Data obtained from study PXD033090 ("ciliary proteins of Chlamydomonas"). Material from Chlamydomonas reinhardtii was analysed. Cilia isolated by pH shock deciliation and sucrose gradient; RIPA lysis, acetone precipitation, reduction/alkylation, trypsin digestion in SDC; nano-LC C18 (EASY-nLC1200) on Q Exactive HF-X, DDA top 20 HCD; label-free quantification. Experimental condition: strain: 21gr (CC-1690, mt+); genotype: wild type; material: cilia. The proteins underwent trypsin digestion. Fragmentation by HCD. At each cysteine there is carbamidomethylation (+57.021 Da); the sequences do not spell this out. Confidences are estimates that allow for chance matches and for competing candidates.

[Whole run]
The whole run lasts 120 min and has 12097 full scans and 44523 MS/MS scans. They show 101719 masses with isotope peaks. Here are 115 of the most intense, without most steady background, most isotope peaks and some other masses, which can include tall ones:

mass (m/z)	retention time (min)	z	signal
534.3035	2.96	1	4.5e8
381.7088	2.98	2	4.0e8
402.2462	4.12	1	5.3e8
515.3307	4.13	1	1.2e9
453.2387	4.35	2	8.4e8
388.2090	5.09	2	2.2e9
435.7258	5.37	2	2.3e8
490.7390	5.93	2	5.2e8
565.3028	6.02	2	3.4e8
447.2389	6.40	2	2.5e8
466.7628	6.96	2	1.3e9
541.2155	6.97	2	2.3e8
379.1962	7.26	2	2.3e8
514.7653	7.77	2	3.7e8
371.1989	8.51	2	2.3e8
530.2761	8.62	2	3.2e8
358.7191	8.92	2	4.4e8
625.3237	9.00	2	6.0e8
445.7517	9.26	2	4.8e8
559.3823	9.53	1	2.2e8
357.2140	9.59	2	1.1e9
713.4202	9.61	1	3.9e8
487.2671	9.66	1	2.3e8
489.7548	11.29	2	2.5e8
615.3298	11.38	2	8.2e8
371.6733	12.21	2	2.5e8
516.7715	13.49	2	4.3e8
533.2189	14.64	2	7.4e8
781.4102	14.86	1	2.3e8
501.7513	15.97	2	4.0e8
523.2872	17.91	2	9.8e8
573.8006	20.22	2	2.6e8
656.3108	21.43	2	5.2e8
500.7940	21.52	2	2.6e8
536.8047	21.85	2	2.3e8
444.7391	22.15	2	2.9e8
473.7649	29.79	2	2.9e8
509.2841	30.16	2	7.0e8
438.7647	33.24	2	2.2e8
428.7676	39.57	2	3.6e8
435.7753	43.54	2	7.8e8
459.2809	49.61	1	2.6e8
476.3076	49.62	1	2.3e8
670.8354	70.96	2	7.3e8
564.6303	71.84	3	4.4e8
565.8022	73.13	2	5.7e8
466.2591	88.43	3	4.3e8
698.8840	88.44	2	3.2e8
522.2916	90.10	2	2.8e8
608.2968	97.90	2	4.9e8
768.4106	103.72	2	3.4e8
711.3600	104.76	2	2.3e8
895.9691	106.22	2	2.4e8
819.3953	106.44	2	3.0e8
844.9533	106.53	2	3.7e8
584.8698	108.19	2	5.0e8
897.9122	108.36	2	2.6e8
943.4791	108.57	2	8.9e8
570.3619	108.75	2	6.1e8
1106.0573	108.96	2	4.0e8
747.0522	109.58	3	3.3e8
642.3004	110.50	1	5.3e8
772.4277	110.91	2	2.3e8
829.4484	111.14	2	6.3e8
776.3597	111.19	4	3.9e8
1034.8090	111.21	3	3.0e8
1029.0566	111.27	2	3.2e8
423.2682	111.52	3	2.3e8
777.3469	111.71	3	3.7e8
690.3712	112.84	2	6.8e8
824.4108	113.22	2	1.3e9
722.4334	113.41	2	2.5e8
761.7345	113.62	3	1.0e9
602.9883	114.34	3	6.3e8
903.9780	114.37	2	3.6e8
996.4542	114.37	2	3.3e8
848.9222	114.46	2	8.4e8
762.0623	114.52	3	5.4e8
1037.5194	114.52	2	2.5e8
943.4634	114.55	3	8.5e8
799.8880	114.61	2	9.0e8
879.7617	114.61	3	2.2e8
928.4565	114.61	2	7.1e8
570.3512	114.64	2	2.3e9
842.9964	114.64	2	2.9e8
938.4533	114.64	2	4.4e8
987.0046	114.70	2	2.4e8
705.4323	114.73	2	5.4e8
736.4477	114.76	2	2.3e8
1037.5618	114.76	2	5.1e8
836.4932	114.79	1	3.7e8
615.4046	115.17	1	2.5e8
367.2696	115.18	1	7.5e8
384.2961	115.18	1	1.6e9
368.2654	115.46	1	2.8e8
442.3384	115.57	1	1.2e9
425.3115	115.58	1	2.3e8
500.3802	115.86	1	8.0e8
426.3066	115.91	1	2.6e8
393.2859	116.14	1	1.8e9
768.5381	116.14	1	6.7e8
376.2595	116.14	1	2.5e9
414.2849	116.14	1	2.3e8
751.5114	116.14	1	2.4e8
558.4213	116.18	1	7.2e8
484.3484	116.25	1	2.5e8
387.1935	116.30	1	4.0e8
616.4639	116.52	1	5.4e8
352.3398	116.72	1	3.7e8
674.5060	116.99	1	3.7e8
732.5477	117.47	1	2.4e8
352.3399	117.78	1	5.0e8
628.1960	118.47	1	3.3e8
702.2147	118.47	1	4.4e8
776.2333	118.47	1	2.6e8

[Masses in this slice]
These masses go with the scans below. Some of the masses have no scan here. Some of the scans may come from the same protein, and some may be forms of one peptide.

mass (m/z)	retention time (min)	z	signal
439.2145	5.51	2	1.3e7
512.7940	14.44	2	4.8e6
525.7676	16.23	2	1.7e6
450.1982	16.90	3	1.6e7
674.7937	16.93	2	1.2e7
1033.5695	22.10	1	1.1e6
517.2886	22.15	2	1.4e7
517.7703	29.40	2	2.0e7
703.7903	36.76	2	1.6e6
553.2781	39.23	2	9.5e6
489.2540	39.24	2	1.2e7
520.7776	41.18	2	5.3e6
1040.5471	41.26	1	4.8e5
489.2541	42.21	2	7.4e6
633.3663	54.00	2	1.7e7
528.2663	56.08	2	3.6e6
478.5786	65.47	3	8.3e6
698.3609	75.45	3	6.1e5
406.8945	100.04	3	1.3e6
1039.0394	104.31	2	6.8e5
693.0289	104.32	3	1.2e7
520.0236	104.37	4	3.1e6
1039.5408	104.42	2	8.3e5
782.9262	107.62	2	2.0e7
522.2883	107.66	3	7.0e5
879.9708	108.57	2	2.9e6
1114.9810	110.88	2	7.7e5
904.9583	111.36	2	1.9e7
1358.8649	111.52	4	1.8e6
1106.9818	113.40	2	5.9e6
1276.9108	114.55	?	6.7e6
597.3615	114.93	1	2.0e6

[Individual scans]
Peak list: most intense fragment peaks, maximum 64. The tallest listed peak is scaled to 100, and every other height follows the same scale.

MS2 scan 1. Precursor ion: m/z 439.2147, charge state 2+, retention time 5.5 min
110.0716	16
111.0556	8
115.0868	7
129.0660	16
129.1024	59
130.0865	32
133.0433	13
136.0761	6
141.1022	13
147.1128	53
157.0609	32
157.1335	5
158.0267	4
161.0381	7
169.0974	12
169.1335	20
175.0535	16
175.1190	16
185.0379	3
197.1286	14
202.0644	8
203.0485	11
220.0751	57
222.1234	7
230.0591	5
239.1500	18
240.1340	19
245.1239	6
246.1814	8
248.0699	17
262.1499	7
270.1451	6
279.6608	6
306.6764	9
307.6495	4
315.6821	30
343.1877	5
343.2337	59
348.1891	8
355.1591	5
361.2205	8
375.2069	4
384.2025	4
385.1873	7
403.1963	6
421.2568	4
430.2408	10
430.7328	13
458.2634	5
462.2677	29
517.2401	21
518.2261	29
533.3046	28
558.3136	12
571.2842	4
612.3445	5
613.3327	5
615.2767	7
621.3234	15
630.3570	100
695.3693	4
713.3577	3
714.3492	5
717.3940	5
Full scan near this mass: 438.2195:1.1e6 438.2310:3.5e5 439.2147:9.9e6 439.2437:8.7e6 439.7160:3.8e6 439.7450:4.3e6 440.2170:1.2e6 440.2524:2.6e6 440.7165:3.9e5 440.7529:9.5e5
Ranked matches: {"CSPATVSR": "99%"}
Peaks accounted for: 133.0433 a1, 175.1190 y1, 220.0751 a2, 230.0591 b2-H2O, 245.1239 y2-NH3, 248.0699 b2, 262.1499 y2, 270.1451 int PAT, 306.6764 y6-H2O(2+), 315.6821 y6(2+), 361.2205 y3, 462.2677 y4, 533.3046 y5, 612.3445 y6-H2O, 613.3327 y6-NH3, 630.3570 y6, 717.3940 y7

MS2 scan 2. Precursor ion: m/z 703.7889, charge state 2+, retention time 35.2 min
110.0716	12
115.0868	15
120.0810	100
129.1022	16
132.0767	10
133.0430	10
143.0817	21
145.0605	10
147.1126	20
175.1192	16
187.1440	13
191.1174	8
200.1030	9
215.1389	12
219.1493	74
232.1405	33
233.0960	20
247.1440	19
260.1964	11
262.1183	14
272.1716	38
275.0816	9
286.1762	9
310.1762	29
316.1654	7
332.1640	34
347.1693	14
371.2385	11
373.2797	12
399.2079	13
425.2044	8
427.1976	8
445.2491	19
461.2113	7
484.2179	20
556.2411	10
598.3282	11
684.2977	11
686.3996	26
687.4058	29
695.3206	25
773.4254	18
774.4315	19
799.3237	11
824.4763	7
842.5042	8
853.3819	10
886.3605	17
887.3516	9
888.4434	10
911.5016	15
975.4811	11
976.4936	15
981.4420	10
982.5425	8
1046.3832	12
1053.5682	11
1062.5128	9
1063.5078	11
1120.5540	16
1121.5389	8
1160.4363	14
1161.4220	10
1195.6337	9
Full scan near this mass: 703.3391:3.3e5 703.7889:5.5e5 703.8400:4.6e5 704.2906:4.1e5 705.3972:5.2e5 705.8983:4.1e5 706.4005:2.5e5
Ranked matches: {"VFNCSDQMDYK": "99%"}
Peaks accounted for: 120.0810 imm F, 129.1022 y1-H2O, 133.0430 imm C(cam), 147.1126 y1, 219.1493 a2, 247.1440 b2, 310.1762 y2, 425.2044 y3, 556.2411 y4, 684.2977 y5, 799.3237 y6, 886.3605 y7, 1046.3832 y8, 1160.4363 y9

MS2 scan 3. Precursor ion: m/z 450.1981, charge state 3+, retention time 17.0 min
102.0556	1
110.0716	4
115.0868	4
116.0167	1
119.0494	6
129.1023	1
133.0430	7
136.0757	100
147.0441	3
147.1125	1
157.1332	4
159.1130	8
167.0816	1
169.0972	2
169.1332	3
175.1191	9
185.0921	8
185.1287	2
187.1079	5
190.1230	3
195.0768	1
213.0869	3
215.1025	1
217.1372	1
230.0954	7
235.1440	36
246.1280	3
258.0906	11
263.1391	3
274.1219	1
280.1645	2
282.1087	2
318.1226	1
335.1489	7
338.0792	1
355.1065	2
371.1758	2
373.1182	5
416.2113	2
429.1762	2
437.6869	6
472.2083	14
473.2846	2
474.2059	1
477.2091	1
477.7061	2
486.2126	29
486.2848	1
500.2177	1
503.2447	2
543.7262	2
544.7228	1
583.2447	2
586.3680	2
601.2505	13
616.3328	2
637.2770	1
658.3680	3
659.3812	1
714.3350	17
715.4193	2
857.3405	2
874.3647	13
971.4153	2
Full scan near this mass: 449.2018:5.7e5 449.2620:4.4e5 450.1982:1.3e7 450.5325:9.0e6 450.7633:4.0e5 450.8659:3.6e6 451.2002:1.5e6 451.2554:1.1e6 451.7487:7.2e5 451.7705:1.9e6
Ranked matches: {"YVDPCLEHCR": "99%"}
Peaks accounted for: 102.0556 imm E, 110.0716 imm H, 133.0430 imm C(cam), 136.0757 imm Y, 175.1191 y1, 185.0921 int DP-CO, 187.1079 int VD-CO, 213.0869 int DP, 215.1025 int VD, 230.0954 int PC-CO, 235.1440 a2, 246.1280 int CL-CO, 258.0906 int PC, 263.1391 b2, 274.1219 int CL, 318.1226 y2-NH3, 335.1489 y2, 371.1758 int PCL, 373.1182 int DPC, 429.1762 y6-NH3(2+), 437.6869 y6(2+), 472.2083 y3, 477.2091 y7-H2O(2+), 477.7061 y7-H2O(2+) iso1, 486.2126 y7(2+), 500.2177 int PCLE, 543.7262 y8(2+), 583.2447 y4-H2O, 601.2505 y4, 637.2770 int PCLEH, 714.3350 y5, 857.3405 y6-NH3, 874.3647 y6, 971.4153 y7

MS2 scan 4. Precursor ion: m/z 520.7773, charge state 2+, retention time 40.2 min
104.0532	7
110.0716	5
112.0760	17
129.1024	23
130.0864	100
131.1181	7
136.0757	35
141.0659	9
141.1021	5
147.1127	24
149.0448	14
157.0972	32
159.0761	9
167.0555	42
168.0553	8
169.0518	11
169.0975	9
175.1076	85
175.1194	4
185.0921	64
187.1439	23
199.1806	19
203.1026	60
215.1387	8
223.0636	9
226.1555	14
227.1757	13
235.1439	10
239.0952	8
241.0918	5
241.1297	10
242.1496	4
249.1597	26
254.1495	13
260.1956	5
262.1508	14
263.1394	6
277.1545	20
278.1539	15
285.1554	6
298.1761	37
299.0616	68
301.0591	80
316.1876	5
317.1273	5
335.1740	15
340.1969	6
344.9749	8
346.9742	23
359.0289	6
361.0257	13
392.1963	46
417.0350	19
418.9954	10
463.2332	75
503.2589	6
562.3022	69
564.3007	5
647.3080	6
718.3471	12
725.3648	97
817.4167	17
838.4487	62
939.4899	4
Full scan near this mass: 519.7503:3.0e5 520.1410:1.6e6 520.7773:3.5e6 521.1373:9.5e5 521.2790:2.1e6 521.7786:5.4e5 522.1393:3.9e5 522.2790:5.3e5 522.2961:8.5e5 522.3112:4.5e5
Ranked matches: {"TTLYVAGGMK": "99%"}
Peaks accounted for: 104.0532 imm M, 129.1024 y1-H2O, 130.0864 y1-NH3, 136.0757 imm Y, 147.1127 y1, 175.1076 a2, 185.0921 b2-H2O, 187.1439 int TL-CO, 203.1026 b2, 215.1387 int TL, 235.1439 int YV-CO, 249.1597 int LY-CO, 263.1394 int YV, 277.1545 int LY, 278.1539 y2, 285.1554 int VAGG, 298.1761 b3-H2O, 316.1876 b3, 317.1273 int AGGM, 335.1740 y3, 392.1963 y4, 463.2332 y5, 562.3022 y6, 725.3648 y7, 838.4487 y8, 939.4899 y9

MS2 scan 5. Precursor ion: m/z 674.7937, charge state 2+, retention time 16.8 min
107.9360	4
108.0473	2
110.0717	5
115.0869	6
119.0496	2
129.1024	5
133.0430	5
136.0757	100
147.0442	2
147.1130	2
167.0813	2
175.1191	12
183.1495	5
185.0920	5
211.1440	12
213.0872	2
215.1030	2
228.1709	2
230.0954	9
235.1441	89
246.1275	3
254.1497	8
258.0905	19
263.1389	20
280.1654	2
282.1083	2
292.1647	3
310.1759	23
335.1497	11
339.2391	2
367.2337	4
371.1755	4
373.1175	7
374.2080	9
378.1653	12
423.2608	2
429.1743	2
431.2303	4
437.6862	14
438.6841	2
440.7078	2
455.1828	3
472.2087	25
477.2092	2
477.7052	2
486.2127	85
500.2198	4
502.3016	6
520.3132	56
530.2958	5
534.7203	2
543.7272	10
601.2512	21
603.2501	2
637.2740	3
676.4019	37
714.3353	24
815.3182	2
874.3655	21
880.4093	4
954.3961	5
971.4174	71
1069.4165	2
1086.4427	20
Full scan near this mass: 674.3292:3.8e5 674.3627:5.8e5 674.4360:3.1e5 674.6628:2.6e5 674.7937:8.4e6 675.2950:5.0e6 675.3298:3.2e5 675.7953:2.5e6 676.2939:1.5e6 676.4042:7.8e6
Same neutral mass as scan 3, at another charge and at about the same time. Recurring here: scan 3's y3, y4, y5, y6, y6(2+), y7, y7(2+) and y8(2+).
Ranked matches: {"YVDPCLEHCR": "99%"}
Peaks accounted for: 110.0717 imm H, 133.0430 imm C(cam), 136.0757 imm Y, 175.1191 y1, 185.0920 int DP-CO, 213.0872 int DP, 215.1030 int VD, 230.0954 int PC-CO, 235.1441 a2, 258.0905 int PC, 263.1389 b2, 335.1497 y2, 371.1755 int PCL, 373.1175 int DPC, 378.1653 b3, 429.1743 y6-NH3(2+), 437.6862 y6(2+), 455.1828 y3-NH3, 472.2087 y3, 477.2092 y7-H2O(2+), 486.2127 y7(2+), 500.2198 int PCLE, 534.7203 y8-H2O(2+), 543.7272 y8(2+), 601.2512 y4, 637.2740 int PCLEH, 714.3353 y5, 874.3655 y6, 954.3961 y7-NH3, 971.4174 y7, 1069.4165 y8-NH3, 1086.4427 y8

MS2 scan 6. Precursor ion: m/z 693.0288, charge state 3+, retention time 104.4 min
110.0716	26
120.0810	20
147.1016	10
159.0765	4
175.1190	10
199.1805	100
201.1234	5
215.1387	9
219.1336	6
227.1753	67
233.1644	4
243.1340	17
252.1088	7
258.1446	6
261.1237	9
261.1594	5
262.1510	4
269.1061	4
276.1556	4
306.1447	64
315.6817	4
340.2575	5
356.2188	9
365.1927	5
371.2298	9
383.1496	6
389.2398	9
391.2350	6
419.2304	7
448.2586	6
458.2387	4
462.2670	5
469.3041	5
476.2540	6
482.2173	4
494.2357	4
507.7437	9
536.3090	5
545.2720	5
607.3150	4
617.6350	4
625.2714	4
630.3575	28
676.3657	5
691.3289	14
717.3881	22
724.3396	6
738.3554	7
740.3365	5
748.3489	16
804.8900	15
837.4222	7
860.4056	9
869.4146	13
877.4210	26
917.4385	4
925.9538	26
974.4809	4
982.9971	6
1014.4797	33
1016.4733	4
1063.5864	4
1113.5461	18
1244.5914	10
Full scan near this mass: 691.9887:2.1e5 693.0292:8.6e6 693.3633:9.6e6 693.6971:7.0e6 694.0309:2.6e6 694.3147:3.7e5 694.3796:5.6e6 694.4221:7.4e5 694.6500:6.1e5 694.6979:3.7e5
Compared with scan 1, this peptide measures about 1199.65 Da heavier. Shared peaks include scan 1's y1, y2, y4, y6, y6(2+) and y7.
Ranked matches: {"LLLEINHMVHCSPATVSR": "99%"}
Peaks accounted for: 110.0716 imm H, 175.1190 y1, 199.1805 a2, 201.1234 int TV, 215.1387 int LE-CO, 227.1753 b2, 243.1340 int LE, 252.1088 int NH, 262.1510 y2, 269.1061 int HM, 315.6817 y6(2+), 340.2575 b3, 356.2188 int LLE, 365.1927 int INH, 383.1496 int NHM, 462.2670 y4, 469.3041 b4, 482.2173 int NHMV, 494.2357 int EINH, 507.7437 y9(2+), 617.6350 y16(3+), 630.3575 y6, 691.3289 y12(2+), 717.3881 y7, 748.3489 y13(2+), 804.8900 y14(2+), 869.4146 y15(2+), 877.4210 y8, 917.4385 y16-NH3(2+), 925.9538 y16(2+), 1014.4797 y9, 1113.5461 y10, 1244.5914 y11

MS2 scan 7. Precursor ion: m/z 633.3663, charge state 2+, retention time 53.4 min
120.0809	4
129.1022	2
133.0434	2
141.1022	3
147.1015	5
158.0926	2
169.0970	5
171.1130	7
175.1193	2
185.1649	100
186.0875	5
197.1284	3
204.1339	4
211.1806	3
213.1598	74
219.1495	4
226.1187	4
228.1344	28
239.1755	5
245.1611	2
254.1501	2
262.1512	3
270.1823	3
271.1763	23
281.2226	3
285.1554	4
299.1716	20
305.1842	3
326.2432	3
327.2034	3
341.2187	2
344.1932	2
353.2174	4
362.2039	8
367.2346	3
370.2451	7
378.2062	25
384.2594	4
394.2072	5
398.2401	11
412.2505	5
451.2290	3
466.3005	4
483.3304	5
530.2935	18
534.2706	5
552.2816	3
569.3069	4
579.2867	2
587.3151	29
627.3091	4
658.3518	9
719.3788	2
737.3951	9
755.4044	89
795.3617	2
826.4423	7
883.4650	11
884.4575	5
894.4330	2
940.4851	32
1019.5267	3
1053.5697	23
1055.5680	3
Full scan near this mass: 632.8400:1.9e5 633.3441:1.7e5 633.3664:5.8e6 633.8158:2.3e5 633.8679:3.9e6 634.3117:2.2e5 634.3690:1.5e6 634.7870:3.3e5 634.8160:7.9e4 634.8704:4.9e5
Ranked matches: {"LVLGGAPAGPAGTGK": "99%"}
Peaks accounted for: 129.1022 y1-H2O, 141.1022 int AP-CO, 169.0970 int AP, 171.1130 int LG, 185.1649 a2, 186.0875 int GGA, 204.1339 y2, 213.1598 b2, 226.1187 int GAP, 228.1344 int LGG, 270.1823 int VLG, 285.1554 y7-H2O(2+), 299.1716 int LGGA, 305.1842 y3, 326.2432 b3, 327.2034 int VLGG, 344.1932 y4-H2O, 362.2039 y4, 378.2062 y9(2+), 394.2072 int PAGPA, 451.2290 int PAGPAG, 530.2935 y6, 569.3069 y7-H2O, 587.3151 y7, 658.3518 y8, 737.3951 y9-H2O, 755.4044 y9, 826.4423 y10, 883.4650 y11, 940.4851 y12, 1053.5697 y13

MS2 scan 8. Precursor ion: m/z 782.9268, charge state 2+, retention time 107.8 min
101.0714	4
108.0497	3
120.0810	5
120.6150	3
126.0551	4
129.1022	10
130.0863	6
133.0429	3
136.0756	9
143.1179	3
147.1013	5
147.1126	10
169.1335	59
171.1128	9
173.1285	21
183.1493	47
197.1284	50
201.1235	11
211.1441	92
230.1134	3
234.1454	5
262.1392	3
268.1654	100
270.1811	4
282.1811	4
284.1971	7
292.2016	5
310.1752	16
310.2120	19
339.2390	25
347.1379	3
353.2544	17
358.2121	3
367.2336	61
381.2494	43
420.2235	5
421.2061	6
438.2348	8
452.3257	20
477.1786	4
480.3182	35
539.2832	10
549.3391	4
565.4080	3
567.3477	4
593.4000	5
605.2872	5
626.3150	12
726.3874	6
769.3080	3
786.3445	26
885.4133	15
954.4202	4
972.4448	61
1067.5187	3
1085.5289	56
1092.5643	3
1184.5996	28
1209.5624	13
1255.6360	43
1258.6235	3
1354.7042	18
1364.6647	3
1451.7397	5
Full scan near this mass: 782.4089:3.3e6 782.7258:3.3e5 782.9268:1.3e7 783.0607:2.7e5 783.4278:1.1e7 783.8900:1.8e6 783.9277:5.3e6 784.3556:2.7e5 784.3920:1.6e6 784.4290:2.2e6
Ranked matches: {"IPVAVLSVCSTQYK": "99%"}
Peaks accounted for: 101.0714 imm Q, 129.1022 y1-H2O, 130.0863 y1-NH3, 133.0429 imm C(cam), 136.0756 imm Y, 143.1179 int VA-CO, 147.1126 y1, 169.1335 int PV-CO, 171.1128 int VA, 173.1285 int LS-CO, 183.1493 a2, 197.1284 int PV, 201.1235 int LS, 211.1441 b2, 230.1134 int TQ, 268.1654 int PVA, 270.1811 int VAV, 284.1971 int AVL, 292.2016 b3-H2O, 310.1752 y2, 310.2120 b3, 347.1379 int SVC, 353.2544 a4, 367.2336 int PVAV, 381.2494 b4, 420.2235 y3-H2O, 421.2061 y3-NH3, 438.2348 y3, 452.3257 a5, 477.1786 int CSTQ, 480.3182 b5, 539.2832 y4, 565.4080 a6, 567.3477 int PVAVLS, 593.4000 b6, 626.3150 y5, 726.3874 y13(2+), 786.3445 y6, 885.4133 y7, 972.4448 y8, 1067.5187 y9-H2O, 1085.5289 y9, 1184.5996 y10, 1255.6360 y11, 1354.7042 y12

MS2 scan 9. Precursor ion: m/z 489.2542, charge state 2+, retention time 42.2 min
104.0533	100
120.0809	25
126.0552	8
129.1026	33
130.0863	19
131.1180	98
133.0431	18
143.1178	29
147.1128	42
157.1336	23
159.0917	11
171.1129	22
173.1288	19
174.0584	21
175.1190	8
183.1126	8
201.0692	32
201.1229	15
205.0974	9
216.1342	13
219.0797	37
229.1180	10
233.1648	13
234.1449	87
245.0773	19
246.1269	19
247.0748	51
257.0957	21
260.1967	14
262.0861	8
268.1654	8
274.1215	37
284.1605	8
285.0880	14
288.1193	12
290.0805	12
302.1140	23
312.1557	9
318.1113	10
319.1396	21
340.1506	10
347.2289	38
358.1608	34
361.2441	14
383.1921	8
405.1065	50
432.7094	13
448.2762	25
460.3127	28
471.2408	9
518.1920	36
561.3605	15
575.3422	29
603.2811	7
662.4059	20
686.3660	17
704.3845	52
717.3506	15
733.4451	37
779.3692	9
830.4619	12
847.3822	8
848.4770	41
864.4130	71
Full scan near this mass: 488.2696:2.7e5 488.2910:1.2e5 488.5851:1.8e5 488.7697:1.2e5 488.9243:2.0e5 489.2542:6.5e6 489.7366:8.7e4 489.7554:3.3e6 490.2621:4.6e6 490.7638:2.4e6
Ranked matches: {"ICEDLLSK": "50%", "LCEDLLSK": "50%"}
These differ only by I and L, which have the same mass.
Peaks accounted for under the best match: 129.1026 y1-H2O, 130.0863 y1-NH3, 133.0431 imm C(cam), 147.1128 y1, 216.1342 y2-H2O, 234.1449 y2, 246.1269 a2, 274.1215 b2, 340.1506 int EDL-H2O, 347.2289 y3, 358.1608 int EDL, 405.1065 int CED, 432.7094 y7(2+), 460.3127 y4, 518.1920 b4, 575.3422 y5, 686.3660 y6-H2O, 704.3845 y6, 847.3822 y7-NH3, 864.4130 y7

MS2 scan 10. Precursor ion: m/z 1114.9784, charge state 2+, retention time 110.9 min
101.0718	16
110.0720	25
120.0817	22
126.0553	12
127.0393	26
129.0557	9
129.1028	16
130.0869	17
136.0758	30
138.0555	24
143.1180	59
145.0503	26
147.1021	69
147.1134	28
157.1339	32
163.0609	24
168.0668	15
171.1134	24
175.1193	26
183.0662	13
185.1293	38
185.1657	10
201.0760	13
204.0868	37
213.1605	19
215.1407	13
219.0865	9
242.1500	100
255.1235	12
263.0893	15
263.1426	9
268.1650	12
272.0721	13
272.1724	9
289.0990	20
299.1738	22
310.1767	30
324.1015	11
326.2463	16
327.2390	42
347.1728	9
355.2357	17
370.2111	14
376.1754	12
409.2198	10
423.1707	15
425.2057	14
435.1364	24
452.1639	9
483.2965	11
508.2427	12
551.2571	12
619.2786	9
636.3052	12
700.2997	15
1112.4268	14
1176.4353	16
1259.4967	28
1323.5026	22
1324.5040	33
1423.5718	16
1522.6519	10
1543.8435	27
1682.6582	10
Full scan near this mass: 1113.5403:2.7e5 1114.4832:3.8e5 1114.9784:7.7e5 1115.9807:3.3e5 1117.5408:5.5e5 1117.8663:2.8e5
Ranked matches: {"ALGIQCYVFNCSDQM(ox)DYK selected as M+1": "99%"}
Peaks accounted for: 101.0718 imm Q, 120.0817 imm F, 129.1028 y1-H2O, 130.0869 y1-NH3, 136.0758 imm Y, 147.1134 y1, 157.1339 a2, 185.1293 b2, 242.1500 b3, 299.1738 int GIQ, 310.1767 y2, 327.2390 a4, 355.2357 b4, 423.1707 int CYV, 425.2057 y3, 452.1639 int QCY, 483.2965 b5, 508.2427 y4-CH4SO, 636.3052 y5-CH4SO, 700.2997 y5, 1176.4353 y9, 1259.4967 y10-CH4SO, 1323.5026 y10, 1324.5040 y10 iso1

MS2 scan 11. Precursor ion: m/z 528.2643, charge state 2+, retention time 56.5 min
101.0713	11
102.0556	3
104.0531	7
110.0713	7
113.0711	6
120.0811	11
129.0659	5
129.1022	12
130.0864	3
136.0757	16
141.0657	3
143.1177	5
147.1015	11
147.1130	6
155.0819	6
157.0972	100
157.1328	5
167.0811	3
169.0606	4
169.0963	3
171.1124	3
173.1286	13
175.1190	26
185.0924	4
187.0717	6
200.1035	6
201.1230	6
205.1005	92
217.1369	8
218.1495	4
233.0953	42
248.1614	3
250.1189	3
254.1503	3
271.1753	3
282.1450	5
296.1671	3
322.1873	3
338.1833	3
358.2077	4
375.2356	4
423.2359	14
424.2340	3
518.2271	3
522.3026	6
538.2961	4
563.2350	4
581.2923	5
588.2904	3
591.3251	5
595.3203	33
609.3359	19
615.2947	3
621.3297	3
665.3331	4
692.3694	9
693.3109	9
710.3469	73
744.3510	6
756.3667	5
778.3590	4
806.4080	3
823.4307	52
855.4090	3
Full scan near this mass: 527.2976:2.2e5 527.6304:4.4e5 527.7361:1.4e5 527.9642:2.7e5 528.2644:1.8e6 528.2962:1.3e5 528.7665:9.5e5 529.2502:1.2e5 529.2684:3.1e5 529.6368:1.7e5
Ranked matches: {"EGLM(ox)SVTFR": "99%"}
Peaks accounted for: 102.0556 a1, 104.0531 imm M, 120.0811 imm F, 169.0606 b2-H2O, 175.1190 y1, 187.0717 b2, 282.1450 b3-H2O, 296.1671 y5-H2O(2+), 322.1873 y2, 423.2359 y3, 522.3026 y4, 591.3251 y5-H2O, 609.3359 y5, 692.3694 y6-CH4SO, 756.3667 y6

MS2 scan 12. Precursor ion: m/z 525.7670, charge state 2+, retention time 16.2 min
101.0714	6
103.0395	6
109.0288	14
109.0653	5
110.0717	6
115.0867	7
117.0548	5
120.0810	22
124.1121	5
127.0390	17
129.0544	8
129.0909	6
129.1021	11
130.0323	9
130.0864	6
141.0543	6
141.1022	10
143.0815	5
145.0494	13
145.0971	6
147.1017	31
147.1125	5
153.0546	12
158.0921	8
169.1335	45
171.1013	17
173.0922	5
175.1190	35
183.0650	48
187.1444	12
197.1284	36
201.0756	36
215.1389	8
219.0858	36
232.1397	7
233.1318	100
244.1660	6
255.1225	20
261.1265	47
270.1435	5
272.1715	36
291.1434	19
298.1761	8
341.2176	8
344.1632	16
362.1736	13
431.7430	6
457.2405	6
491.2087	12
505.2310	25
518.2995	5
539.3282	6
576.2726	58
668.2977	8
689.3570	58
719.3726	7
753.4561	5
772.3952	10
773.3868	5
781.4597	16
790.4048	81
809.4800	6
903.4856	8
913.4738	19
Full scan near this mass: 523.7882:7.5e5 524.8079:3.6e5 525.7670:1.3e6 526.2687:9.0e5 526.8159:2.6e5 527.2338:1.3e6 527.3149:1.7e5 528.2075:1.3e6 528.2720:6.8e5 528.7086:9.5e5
Ranked matches: {"M(ox)LTLASNER": "99%"}
Peaks accounted for: 158.0921 y1-NH3, 175.1190 y1, 187.1444 int LT-CO, 197.1284 b2-CH4SO, 215.1389 int LT, 233.1318 a2, 261.1265 b2, 298.1761 b3-CH4SO, 344.1632 b3-H2O, 362.1736 b3, 505.2310 y4, 576.2726 y5, 689.3570 y6, 772.3952 y7-H2O, 790.4048 y7, 903.4856 y8

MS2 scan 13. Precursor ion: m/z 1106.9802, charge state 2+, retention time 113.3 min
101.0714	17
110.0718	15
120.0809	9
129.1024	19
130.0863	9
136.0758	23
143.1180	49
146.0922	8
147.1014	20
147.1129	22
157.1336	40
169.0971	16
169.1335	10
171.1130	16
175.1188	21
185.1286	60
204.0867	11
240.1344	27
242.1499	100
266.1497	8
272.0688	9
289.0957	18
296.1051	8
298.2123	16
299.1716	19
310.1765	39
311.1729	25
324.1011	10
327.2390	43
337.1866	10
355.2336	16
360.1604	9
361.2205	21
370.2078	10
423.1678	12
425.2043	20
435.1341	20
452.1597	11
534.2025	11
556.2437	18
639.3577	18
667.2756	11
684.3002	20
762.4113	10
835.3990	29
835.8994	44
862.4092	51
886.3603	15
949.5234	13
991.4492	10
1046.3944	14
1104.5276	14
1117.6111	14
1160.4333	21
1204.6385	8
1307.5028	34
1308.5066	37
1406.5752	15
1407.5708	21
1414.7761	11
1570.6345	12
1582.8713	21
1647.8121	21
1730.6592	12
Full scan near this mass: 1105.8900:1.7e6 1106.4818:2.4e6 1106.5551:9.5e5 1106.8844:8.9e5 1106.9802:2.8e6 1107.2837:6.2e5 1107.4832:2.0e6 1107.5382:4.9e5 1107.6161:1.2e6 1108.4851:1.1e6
Ranked matches: {"ALGIQCYVFNCSDQMDYK selected as M+1": "90%", "ALGIQCYVFN(deam)CSDQMDYK": "5%"}
The 1 Da shift has two readings: isotope or deamidation.
Peaks accounted for under the best match: 101.0714 imm Q, 120.0809 imm F, 129.1024 y1-H2O, 130.0863 y1-NH3, 136.0758 imm Y, 147.1129 y1, 157.1336 a2, 185.1286 b2, 242.1499 b3, 299.1716 int GIQ, 310.1765 y2, 327.2390 a4, 355.2336 b4, 423.1678 int CYV, 425.2043 y3, 452.1597 int QCY, 556.2437 y4, 667.2756 y5-NH3, 684.3002 y5, 886.3603 y7, 1046.3944 y8, 1160.4333 y9, 1307.5028 y10, 1308.5066 y10 iso1, 1406.5752 y11, 1407.5708 y11 iso1

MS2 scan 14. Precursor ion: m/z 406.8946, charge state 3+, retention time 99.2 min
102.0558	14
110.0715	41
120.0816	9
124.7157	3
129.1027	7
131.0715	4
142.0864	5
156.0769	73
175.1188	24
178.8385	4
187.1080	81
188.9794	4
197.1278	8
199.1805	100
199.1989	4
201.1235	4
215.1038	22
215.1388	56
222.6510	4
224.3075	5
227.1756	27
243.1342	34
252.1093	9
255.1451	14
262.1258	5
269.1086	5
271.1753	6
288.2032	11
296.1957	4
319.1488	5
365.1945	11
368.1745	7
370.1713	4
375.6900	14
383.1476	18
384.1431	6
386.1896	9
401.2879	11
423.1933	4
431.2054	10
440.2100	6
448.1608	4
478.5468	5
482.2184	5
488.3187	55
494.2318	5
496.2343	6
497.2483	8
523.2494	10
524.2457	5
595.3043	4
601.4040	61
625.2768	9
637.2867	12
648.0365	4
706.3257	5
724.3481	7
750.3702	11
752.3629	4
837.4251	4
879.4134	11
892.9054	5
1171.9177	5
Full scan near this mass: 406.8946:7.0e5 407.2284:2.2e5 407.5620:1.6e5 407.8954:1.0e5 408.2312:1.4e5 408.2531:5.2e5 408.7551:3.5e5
Relative to scan 6, the neutral mass is about 858.40 Da lighter. Recurring here: scan 6's b2. Shifted by that mass, divided by the ion's charge: scan 6's y9 to 156.0769 (y1 here), y10 to 255.1451 (y2 here), y11 to 386.1896 (y3 here), y12(2+) to 262.1258 (y4(2+) here), y13(2+) to 319.1488 (y5(2+) here).
Ranked matches: {"LLLEINHMVH": "99%"}
Peaks accounted for: 102.0558 imm E, 110.0715 imm H, 156.0769 y1, 199.1805 a2, 227.1756 b2, 255.1451 y2, 262.1258 y4(2+), 319.1488 y5(2+), 365.1945 int INH, 368.1745 y3-H2O, 375.6900 y6(2+), 383.1476 int NHM, 386.1896 y3, 431.2054 y7-H2O(2+), 440.2100 y7(2+), 482.2184 int NHMV, 496.2343 int INHM, 523.2494 y4, 637.2867 y5, 750.3702 y6, 879.4134 y7

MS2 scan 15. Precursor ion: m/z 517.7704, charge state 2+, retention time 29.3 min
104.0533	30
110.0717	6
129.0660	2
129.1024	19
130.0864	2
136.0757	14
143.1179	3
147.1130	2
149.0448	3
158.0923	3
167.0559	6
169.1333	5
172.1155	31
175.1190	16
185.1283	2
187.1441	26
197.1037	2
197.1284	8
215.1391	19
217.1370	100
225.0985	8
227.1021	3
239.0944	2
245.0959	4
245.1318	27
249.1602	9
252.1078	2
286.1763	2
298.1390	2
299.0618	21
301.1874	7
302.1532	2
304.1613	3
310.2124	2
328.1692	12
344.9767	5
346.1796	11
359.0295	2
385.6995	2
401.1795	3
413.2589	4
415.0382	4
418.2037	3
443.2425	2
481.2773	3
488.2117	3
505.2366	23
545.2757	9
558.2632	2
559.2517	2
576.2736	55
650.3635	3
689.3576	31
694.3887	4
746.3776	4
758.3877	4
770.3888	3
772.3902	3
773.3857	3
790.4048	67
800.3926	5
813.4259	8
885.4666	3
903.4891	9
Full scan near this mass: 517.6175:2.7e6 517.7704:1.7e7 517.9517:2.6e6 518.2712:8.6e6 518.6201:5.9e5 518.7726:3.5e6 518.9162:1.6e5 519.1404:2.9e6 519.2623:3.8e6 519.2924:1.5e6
Relative to scan 12, this peptide measures about 15.99 Da lighter. Shared peaks include that scan's y1, y4, y5, y6, y7 and y8. Moved by the same mass: scan 12's b2 to 245.1318, b3 to 346.1796.
Ranked matches: {"MLTLASNER": "99%"}
Peaks accounted for: 104.0533 imm M, 158.0923 y1-NH3, 175.1190 y1, 185.1283 int LA, 187.1441 int LT-CO, 197.1284 int LT-H2O, 215.1391 int LT, 217.1370 a2, 245.1318 b2, 286.1763 int TLA, 304.1613 y2, 328.1692 b3-H2O, 346.1796 b3, 401.1795 y3-NH3, 418.2037 y3, 443.2425 y8-H2O(2+), 488.2117 y4-NH3, 505.2366 y4, 558.2632 y5-H2O, 559.2517 y5-NH3, 576.2736 y5, 689.3576 y6, 772.3902 y7-H2O, 773.3857 y7-NH3, 790.4048 y7, 903.4891 y8

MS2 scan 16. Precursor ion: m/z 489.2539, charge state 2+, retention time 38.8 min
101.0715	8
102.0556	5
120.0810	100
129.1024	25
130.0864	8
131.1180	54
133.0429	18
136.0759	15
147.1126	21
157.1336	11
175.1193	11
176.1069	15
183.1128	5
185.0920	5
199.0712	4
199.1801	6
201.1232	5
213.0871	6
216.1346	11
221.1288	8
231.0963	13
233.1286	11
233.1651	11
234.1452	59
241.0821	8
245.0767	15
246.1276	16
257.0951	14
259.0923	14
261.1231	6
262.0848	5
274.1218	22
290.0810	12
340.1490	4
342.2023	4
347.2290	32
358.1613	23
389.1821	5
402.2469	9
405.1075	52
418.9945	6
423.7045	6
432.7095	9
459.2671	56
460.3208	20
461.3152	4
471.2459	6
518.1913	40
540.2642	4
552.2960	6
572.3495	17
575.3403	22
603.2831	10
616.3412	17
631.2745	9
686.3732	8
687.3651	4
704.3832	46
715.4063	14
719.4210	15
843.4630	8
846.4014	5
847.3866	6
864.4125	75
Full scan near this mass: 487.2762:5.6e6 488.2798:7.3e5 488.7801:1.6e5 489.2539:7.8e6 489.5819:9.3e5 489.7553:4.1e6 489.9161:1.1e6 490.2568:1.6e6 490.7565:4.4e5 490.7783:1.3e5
Ranked matches: {"ICEDLLSK": "50%", "LCEDLLSK": "50%"}
These differ only by I and L, which have the same mass.
Peaks accounted for under the best match: 102.0556 imm E, 129.1024 y1-H2O, 130.0864 y1-NH3, 133.0429 imm C(cam), 147.1126 y1, 216.1346 y2-H2O, 234.1452 y2, 246.1276 a2, 274.1218 b2, 340.1490 int EDL-H2O, 342.2023 int DLL, 347.2290 y3, 358.1613 int EDL, 405.1075 int CED, 423.7045 y7-H2O(2+), 432.7095 y7(2+), 471.2459 int EDLL, 518.1913 b4, 575.3403 y5, 603.2831 a5, 631.2745 b5, 686.3732 y6-H2O, 704.3832 y6, 846.4014 y7-H2O, 847.3866 y7-NH3, 864.4125 y7

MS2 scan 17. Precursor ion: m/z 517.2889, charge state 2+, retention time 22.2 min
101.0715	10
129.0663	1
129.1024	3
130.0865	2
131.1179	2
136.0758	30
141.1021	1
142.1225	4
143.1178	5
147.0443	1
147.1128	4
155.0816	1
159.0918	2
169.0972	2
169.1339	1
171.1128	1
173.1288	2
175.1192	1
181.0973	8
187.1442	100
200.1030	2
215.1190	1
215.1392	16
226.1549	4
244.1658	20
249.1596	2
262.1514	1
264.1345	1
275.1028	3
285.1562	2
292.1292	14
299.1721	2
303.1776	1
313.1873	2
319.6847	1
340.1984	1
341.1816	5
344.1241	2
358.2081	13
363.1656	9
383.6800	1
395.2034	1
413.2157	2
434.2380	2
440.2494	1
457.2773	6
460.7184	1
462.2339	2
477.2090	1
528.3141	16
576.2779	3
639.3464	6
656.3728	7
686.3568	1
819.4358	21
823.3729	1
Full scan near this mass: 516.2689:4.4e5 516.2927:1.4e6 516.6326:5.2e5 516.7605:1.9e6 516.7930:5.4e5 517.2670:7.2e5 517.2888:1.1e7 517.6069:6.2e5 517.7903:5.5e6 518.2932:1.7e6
Ranked matches: {"TIYQAVNPK": "99%"}
Peaks accounted for: 101.0715 imm Q, 129.1024 y1-H2O, 130.0865 y1-NH3, 136.0758 imm Y, 143.1178 int AV-CO, 147.1128 y1, 171.1128 int AV, 187.1442 a2, 200.1030 int QA, 215.1392 b2, 226.1549 y2-H2O, 244.1658 y2, 264.1345 int YQ-CO, 285.1562 int AVN, 292.1292 int YQ, 299.1721 int QAV, 340.1984 y3-H2O, 341.1816 y3-NH3, 358.2081 y3, 363.1656 int YQA, 413.2157 int QAVN, 440.2494 y4-NH3, 457.2773 y4, 462.2339 int YQAV, 528.3141 y5, 639.3464 y6-NH3, 656.3728 y6, 819.4358 y7

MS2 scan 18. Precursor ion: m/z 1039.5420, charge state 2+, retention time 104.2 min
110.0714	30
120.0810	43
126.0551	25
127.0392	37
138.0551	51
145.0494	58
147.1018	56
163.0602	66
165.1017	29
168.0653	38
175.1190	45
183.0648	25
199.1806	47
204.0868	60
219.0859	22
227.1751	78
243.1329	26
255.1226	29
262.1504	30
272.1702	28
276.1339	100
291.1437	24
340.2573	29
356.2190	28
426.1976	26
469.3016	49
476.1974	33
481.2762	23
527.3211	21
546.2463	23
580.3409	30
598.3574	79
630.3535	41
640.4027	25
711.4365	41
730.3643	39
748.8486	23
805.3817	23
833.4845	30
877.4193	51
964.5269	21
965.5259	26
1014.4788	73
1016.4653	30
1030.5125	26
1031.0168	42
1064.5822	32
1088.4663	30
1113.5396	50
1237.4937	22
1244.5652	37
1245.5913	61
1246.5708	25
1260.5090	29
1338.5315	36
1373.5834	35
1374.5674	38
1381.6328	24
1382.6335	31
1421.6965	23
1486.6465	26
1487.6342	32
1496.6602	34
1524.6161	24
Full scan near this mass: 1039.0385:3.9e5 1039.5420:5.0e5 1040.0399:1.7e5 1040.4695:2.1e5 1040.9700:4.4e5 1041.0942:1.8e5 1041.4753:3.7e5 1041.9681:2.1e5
Ranked matches: {"LLLEINHMVHCSPATVSR selected as M+1": "85%", "LLLEIN(deam)HMVHCSPATVSR": "15%"}
The 1 Da shift has two readings: isotope or deamidation.
Peaks accounted for under the best match: 110.0714 imm H, 175.1190 y1, 199.1806 a2, 227.1751 b2, 262.1504 y2, 340.2573 b3, 356.2190 int LLE, 469.3016 b4, 630.3535 y6, 833.4845 b7, 877.4193 y8, 964.5269 b8, 965.5259 b8 iso1, 1014.4788 y9, 1030.5125 p-NH3(2+), 1031.0168 p-NH3(2+) iso1, 1113.5396 y10, 1381.6328 y12, 1382.6335 y12 iso1

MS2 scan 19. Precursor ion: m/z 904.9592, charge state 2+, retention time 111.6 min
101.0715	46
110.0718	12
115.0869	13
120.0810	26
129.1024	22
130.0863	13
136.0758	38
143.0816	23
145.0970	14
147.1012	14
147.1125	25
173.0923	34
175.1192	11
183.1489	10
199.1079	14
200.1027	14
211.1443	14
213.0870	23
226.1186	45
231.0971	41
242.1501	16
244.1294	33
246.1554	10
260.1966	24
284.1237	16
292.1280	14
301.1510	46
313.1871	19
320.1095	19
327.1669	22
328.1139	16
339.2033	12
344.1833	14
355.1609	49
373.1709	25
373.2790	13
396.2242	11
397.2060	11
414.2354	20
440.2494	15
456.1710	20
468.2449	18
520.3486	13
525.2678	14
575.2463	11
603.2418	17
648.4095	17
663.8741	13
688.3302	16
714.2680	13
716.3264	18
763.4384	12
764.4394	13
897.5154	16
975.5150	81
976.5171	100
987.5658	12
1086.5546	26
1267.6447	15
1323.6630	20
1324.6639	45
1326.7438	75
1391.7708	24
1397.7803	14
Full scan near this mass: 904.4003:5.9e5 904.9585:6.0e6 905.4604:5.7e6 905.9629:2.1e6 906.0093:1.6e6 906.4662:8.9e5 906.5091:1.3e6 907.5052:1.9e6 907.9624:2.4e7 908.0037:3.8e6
Ranked matches: {"AATELGYQPDDQFLLK": "99%"}
Peaks accounted for: 101.0715 imm Q, 115.0869 a2, 120.0810 imm F, 129.1024 y1-H2O, 130.0863 y1-NH3, 136.0758 imm Y, 143.0816 b2, 147.1125 y1, 226.1186 b3-H2O, 244.1294 b3, 260.1966 y2, 328.1139 int PDD, 344.1833 int TEL, 355.1609 b4-H2O, 373.1709 b4, 373.2790 y3, 456.1710 int QPDD, 468.2449 b5-H2O, 520.3486 y4, 525.2678 b6-H2O, 603.2418 int PDDQF, 648.4095 y5, 688.3302 b7-H2O, 716.3264 int PDDQFL, 763.4384 y6, 975.5150 y8, 976.5171 y8 iso1, 1086.5546 y9-NH3, 1323.6630 y11

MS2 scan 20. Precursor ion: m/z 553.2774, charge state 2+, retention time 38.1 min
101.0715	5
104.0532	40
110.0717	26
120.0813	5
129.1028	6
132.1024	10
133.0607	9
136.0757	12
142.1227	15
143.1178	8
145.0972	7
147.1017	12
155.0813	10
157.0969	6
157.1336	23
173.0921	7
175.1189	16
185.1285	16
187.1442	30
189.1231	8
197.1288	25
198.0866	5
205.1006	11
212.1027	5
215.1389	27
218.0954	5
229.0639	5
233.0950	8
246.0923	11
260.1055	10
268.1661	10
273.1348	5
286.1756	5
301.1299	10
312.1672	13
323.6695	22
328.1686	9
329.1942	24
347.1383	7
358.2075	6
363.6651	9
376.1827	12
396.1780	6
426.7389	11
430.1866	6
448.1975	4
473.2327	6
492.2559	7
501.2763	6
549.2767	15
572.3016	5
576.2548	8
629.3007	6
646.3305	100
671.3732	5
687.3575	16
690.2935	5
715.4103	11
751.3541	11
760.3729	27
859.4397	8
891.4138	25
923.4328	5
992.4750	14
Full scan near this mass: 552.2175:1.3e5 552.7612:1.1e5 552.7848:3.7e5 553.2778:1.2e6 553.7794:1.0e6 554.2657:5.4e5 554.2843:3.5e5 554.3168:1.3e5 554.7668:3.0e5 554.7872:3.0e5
Ranked matches: {"ITMNPGYPGR": "99%"}
Peaks accounted for: 104.0532 imm M, 136.0757 imm Y, 155.0813 int PG, 175.1189 y1, 187.1442 a2, 197.1288 b2-H2O, 205.1006 int TM-CO, 212.1027 int NP, 215.1389 b2, 218.0954 int MN-CO, 233.0950 int TM, 246.0923 int MN, 312.1672 y3-NH3, 323.6695 y6(2+), 328.1686 b3-H2O, 329.1942 y3, 347.1383 int TMN, 492.2559 y4, 549.2767 y5, 629.3007 y6-NH3, 646.3305 y6, 760.3729 y7, 891.4138 y8

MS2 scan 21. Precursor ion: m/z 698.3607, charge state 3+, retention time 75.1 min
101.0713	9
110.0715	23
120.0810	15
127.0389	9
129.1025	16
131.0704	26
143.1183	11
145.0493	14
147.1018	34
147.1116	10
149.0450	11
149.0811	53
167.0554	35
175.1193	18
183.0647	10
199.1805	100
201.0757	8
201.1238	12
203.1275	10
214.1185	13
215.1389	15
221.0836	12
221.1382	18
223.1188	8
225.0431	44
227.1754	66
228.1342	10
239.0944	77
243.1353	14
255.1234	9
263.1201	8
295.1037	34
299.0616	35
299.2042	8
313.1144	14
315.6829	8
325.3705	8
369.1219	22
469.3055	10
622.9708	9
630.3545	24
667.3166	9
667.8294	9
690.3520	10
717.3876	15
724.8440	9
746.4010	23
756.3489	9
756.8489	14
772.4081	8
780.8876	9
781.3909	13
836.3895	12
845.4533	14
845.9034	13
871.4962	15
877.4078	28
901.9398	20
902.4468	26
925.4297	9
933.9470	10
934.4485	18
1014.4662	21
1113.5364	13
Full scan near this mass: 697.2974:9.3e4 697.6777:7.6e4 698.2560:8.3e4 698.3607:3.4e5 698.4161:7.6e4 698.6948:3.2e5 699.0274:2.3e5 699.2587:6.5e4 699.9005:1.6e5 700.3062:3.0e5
Against scan 6, the neutral mass is about 16.00 Da heavier. The peaks in common include that scan's b4, y1, y6, y6(2+), y7, y8, y9 and y10. Shifted by that mass, divided by the ion's charge: scan 6's y13(2+) to 756.3489, y16(2+) to 933.9470, y16(3+) to 622.9708.
Ranked matches: {"LLLEINHM(ox)VHCSPATVSR": "99%"}
Peaks accounted for: 110.0715 imm H, 175.1193 y1, 199.1805 a2, 227.1754 b2, 315.6829 y6(2+), 469.3055 b4, 622.9708 y16(3+), 630.3545 y6, 717.3876 y7, 756.3489 y13(2+), 756.8489 y13(2+) iso1, 780.8876 b13(2+), 781.3909 b13(2+) iso1, 877.4078 y8, 925.4297 y16-NH3(2+), 933.9470 y16(2+), 934.4485 y16(2+) iso1, 1014.4662 y9, 1113.5364 y10

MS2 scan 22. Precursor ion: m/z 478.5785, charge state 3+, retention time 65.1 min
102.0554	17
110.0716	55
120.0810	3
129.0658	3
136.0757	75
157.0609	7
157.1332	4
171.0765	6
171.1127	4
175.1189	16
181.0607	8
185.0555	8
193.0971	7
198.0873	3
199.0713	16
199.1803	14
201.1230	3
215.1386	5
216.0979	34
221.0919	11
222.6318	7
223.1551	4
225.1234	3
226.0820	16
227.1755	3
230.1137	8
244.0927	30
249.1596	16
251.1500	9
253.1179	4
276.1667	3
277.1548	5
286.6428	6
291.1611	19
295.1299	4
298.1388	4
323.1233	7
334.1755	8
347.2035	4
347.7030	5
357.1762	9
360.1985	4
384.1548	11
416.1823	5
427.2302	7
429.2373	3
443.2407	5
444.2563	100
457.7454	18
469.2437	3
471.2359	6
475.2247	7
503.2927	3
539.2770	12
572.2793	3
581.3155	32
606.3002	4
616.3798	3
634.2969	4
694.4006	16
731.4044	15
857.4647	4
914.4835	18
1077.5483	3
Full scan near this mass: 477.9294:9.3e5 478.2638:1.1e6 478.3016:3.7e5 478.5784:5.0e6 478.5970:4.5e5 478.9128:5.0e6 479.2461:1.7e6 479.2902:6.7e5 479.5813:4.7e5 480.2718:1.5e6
Ranked matches: {"NELYGYLHPATR": "99%"}
Peaks accounted for: 102.0554 imm E, 110.0716 imm H, 136.0757 imm Y, 175.1189 y1, 193.0971 int YG-CO, 216.0979 a2, 221.0919 int YG, 222.6318 y4(2+), 223.1551 int LH-CO, 226.0820 b2-H2O, 244.0927 b2, 249.1596 int LY-CO, 251.1500 int LH, 276.1667 y2, 277.1548 int LY, 291.1611 y5(2+), 334.1755 int LYG, 347.2035 y3, 347.7030 y6(2+), 357.1762 b3, 384.1548 int YGY, 427.2302 y4-NH3, 429.2373 y7(2+), 444.2563 y4, 457.7454 y8(2+), 471.2359 int GYLH, 539.2770 y9(2+), 581.3155 y5, 694.4006 y6, 857.4647 y7, 914.4835 y8, 1077.5483 y9

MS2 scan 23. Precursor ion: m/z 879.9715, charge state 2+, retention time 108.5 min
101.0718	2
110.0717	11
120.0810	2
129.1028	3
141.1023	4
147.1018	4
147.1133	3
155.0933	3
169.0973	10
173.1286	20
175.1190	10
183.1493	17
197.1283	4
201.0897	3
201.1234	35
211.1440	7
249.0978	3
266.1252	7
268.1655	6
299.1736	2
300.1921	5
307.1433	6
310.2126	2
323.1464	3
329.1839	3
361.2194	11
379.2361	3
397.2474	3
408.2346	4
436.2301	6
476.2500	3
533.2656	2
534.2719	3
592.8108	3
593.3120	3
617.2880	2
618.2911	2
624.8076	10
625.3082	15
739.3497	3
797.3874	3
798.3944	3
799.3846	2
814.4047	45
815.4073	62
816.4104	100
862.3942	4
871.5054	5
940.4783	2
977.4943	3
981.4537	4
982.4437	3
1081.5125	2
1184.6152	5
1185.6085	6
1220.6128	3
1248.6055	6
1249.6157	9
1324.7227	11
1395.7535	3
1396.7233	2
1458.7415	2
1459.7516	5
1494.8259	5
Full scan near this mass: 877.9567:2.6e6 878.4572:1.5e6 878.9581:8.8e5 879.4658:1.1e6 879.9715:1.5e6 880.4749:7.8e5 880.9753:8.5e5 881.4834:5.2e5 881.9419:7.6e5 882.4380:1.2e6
Ranked matches: {"TVVPLPAVNQAM(ox)TICK selected as M+1": "99%"}
Peaks accounted for: 101.0718 imm Q, 129.1028 y1-H2O, 147.1133 y1, 173.1286 a2, 201.1234 b2, 300.1921 b3, 307.1433 y2, 379.2361 b4-H2O, 397.2474 b4, 592.8108 y11-CH4SO(2+), 593.3120 y11-CH4SO(2+) iso1, 624.8076 y11(2+), 625.3082 y11(2+) iso1, 739.3497 y6, 981.4537 y8, 1184.6152 y11-CH4SO, 1185.6085 y11-CH4SO iso1, 1248.6055 y11, 1249.6157 y11 iso1, 1458.7415 y13, 1459.7516 y13 iso1

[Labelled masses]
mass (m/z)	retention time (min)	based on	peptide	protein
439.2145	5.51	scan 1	CSPATVSR	ODA4
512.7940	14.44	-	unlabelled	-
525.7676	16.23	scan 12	M(ox)LTLASNER	ODA4
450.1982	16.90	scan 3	YVDPCLEHCR	ODA4
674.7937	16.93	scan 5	YVDPCLEHCR	ODA4
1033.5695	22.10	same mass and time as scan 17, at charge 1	TIYQAVNPK	ODA4
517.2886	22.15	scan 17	TIYQAVNPK	ODA4
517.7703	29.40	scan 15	MLTLASNER	ODA4
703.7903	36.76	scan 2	VFNCSDQMDYK	ODA4
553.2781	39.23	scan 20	ITMNPGYPGR	ODA4
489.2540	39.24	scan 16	ICEDLLSK (I or L uncertain)	ODA4 (or a close relative)
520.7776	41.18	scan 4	TTLYVAGGMK	ODA4
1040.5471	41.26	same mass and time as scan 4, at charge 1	TTLYVAGGMK	ODA4
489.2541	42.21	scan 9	ICEDLLSK (I or L uncertain)	ODA4 (or a close relative)
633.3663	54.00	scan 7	LVLGGAPAGPAGTGK	ODA4
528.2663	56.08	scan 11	EGLM(ox)SVTFR	ODA4
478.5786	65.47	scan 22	NELYGYLHPATR	ODA4
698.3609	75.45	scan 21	LLLEINHM(ox)VHCSPATVSR	ODA4
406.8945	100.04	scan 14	LLLEINHMVH	ODA4
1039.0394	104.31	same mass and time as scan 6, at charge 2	LLLEINHMVHCSPATVSR	ODA4
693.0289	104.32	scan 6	LLLEINHMVHCSPATVSR	ODA4
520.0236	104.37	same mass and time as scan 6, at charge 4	LLLEINHMVHCSPATVSR	ODA4
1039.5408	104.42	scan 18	LLLEINHMVHCSPATVSR selected as M+1	ODA4
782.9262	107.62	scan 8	IPVAVLSVCSTQYK	ODA4
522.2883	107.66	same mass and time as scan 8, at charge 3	IPVAVLSVCSTQYK	ODA4
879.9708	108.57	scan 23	TVVPLPAVNQAM(ox)TICK selected as M+1	ODA4
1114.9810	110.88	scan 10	ALGIQCYVFNCSDQM(ox)DYK selected as M+1	ODA4
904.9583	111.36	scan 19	AATELGYQPDDQFLLK	ODA4
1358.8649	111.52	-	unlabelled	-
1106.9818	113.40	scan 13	ALGIQCYVFNCSDQMDYK selected as M+1	ODA4
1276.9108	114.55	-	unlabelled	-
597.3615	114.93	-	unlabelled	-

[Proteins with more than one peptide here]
- Scans 1, 2, 3, 4, 5, 6, 7, 8, 9, 10, 11, 12, 13, 14, 15, 16, 17, 18, 19, 20, 21, 22 and 23: 17 peptides of Dynein beta chain, flagellar outer arm (ODA4, Q39565). These scans cover residues 1911-1925, 1935-1952, 1976-1989, 2019-2028, 2078-2085, 2098-2107, 2169-2184, 2226-2234, 2239-2250, 2254-2262, 2298-2306, 2315-2332, 2372-2381 and 2386-2401 of its 4568 residues. 1 of the peptides could also come from a close relative.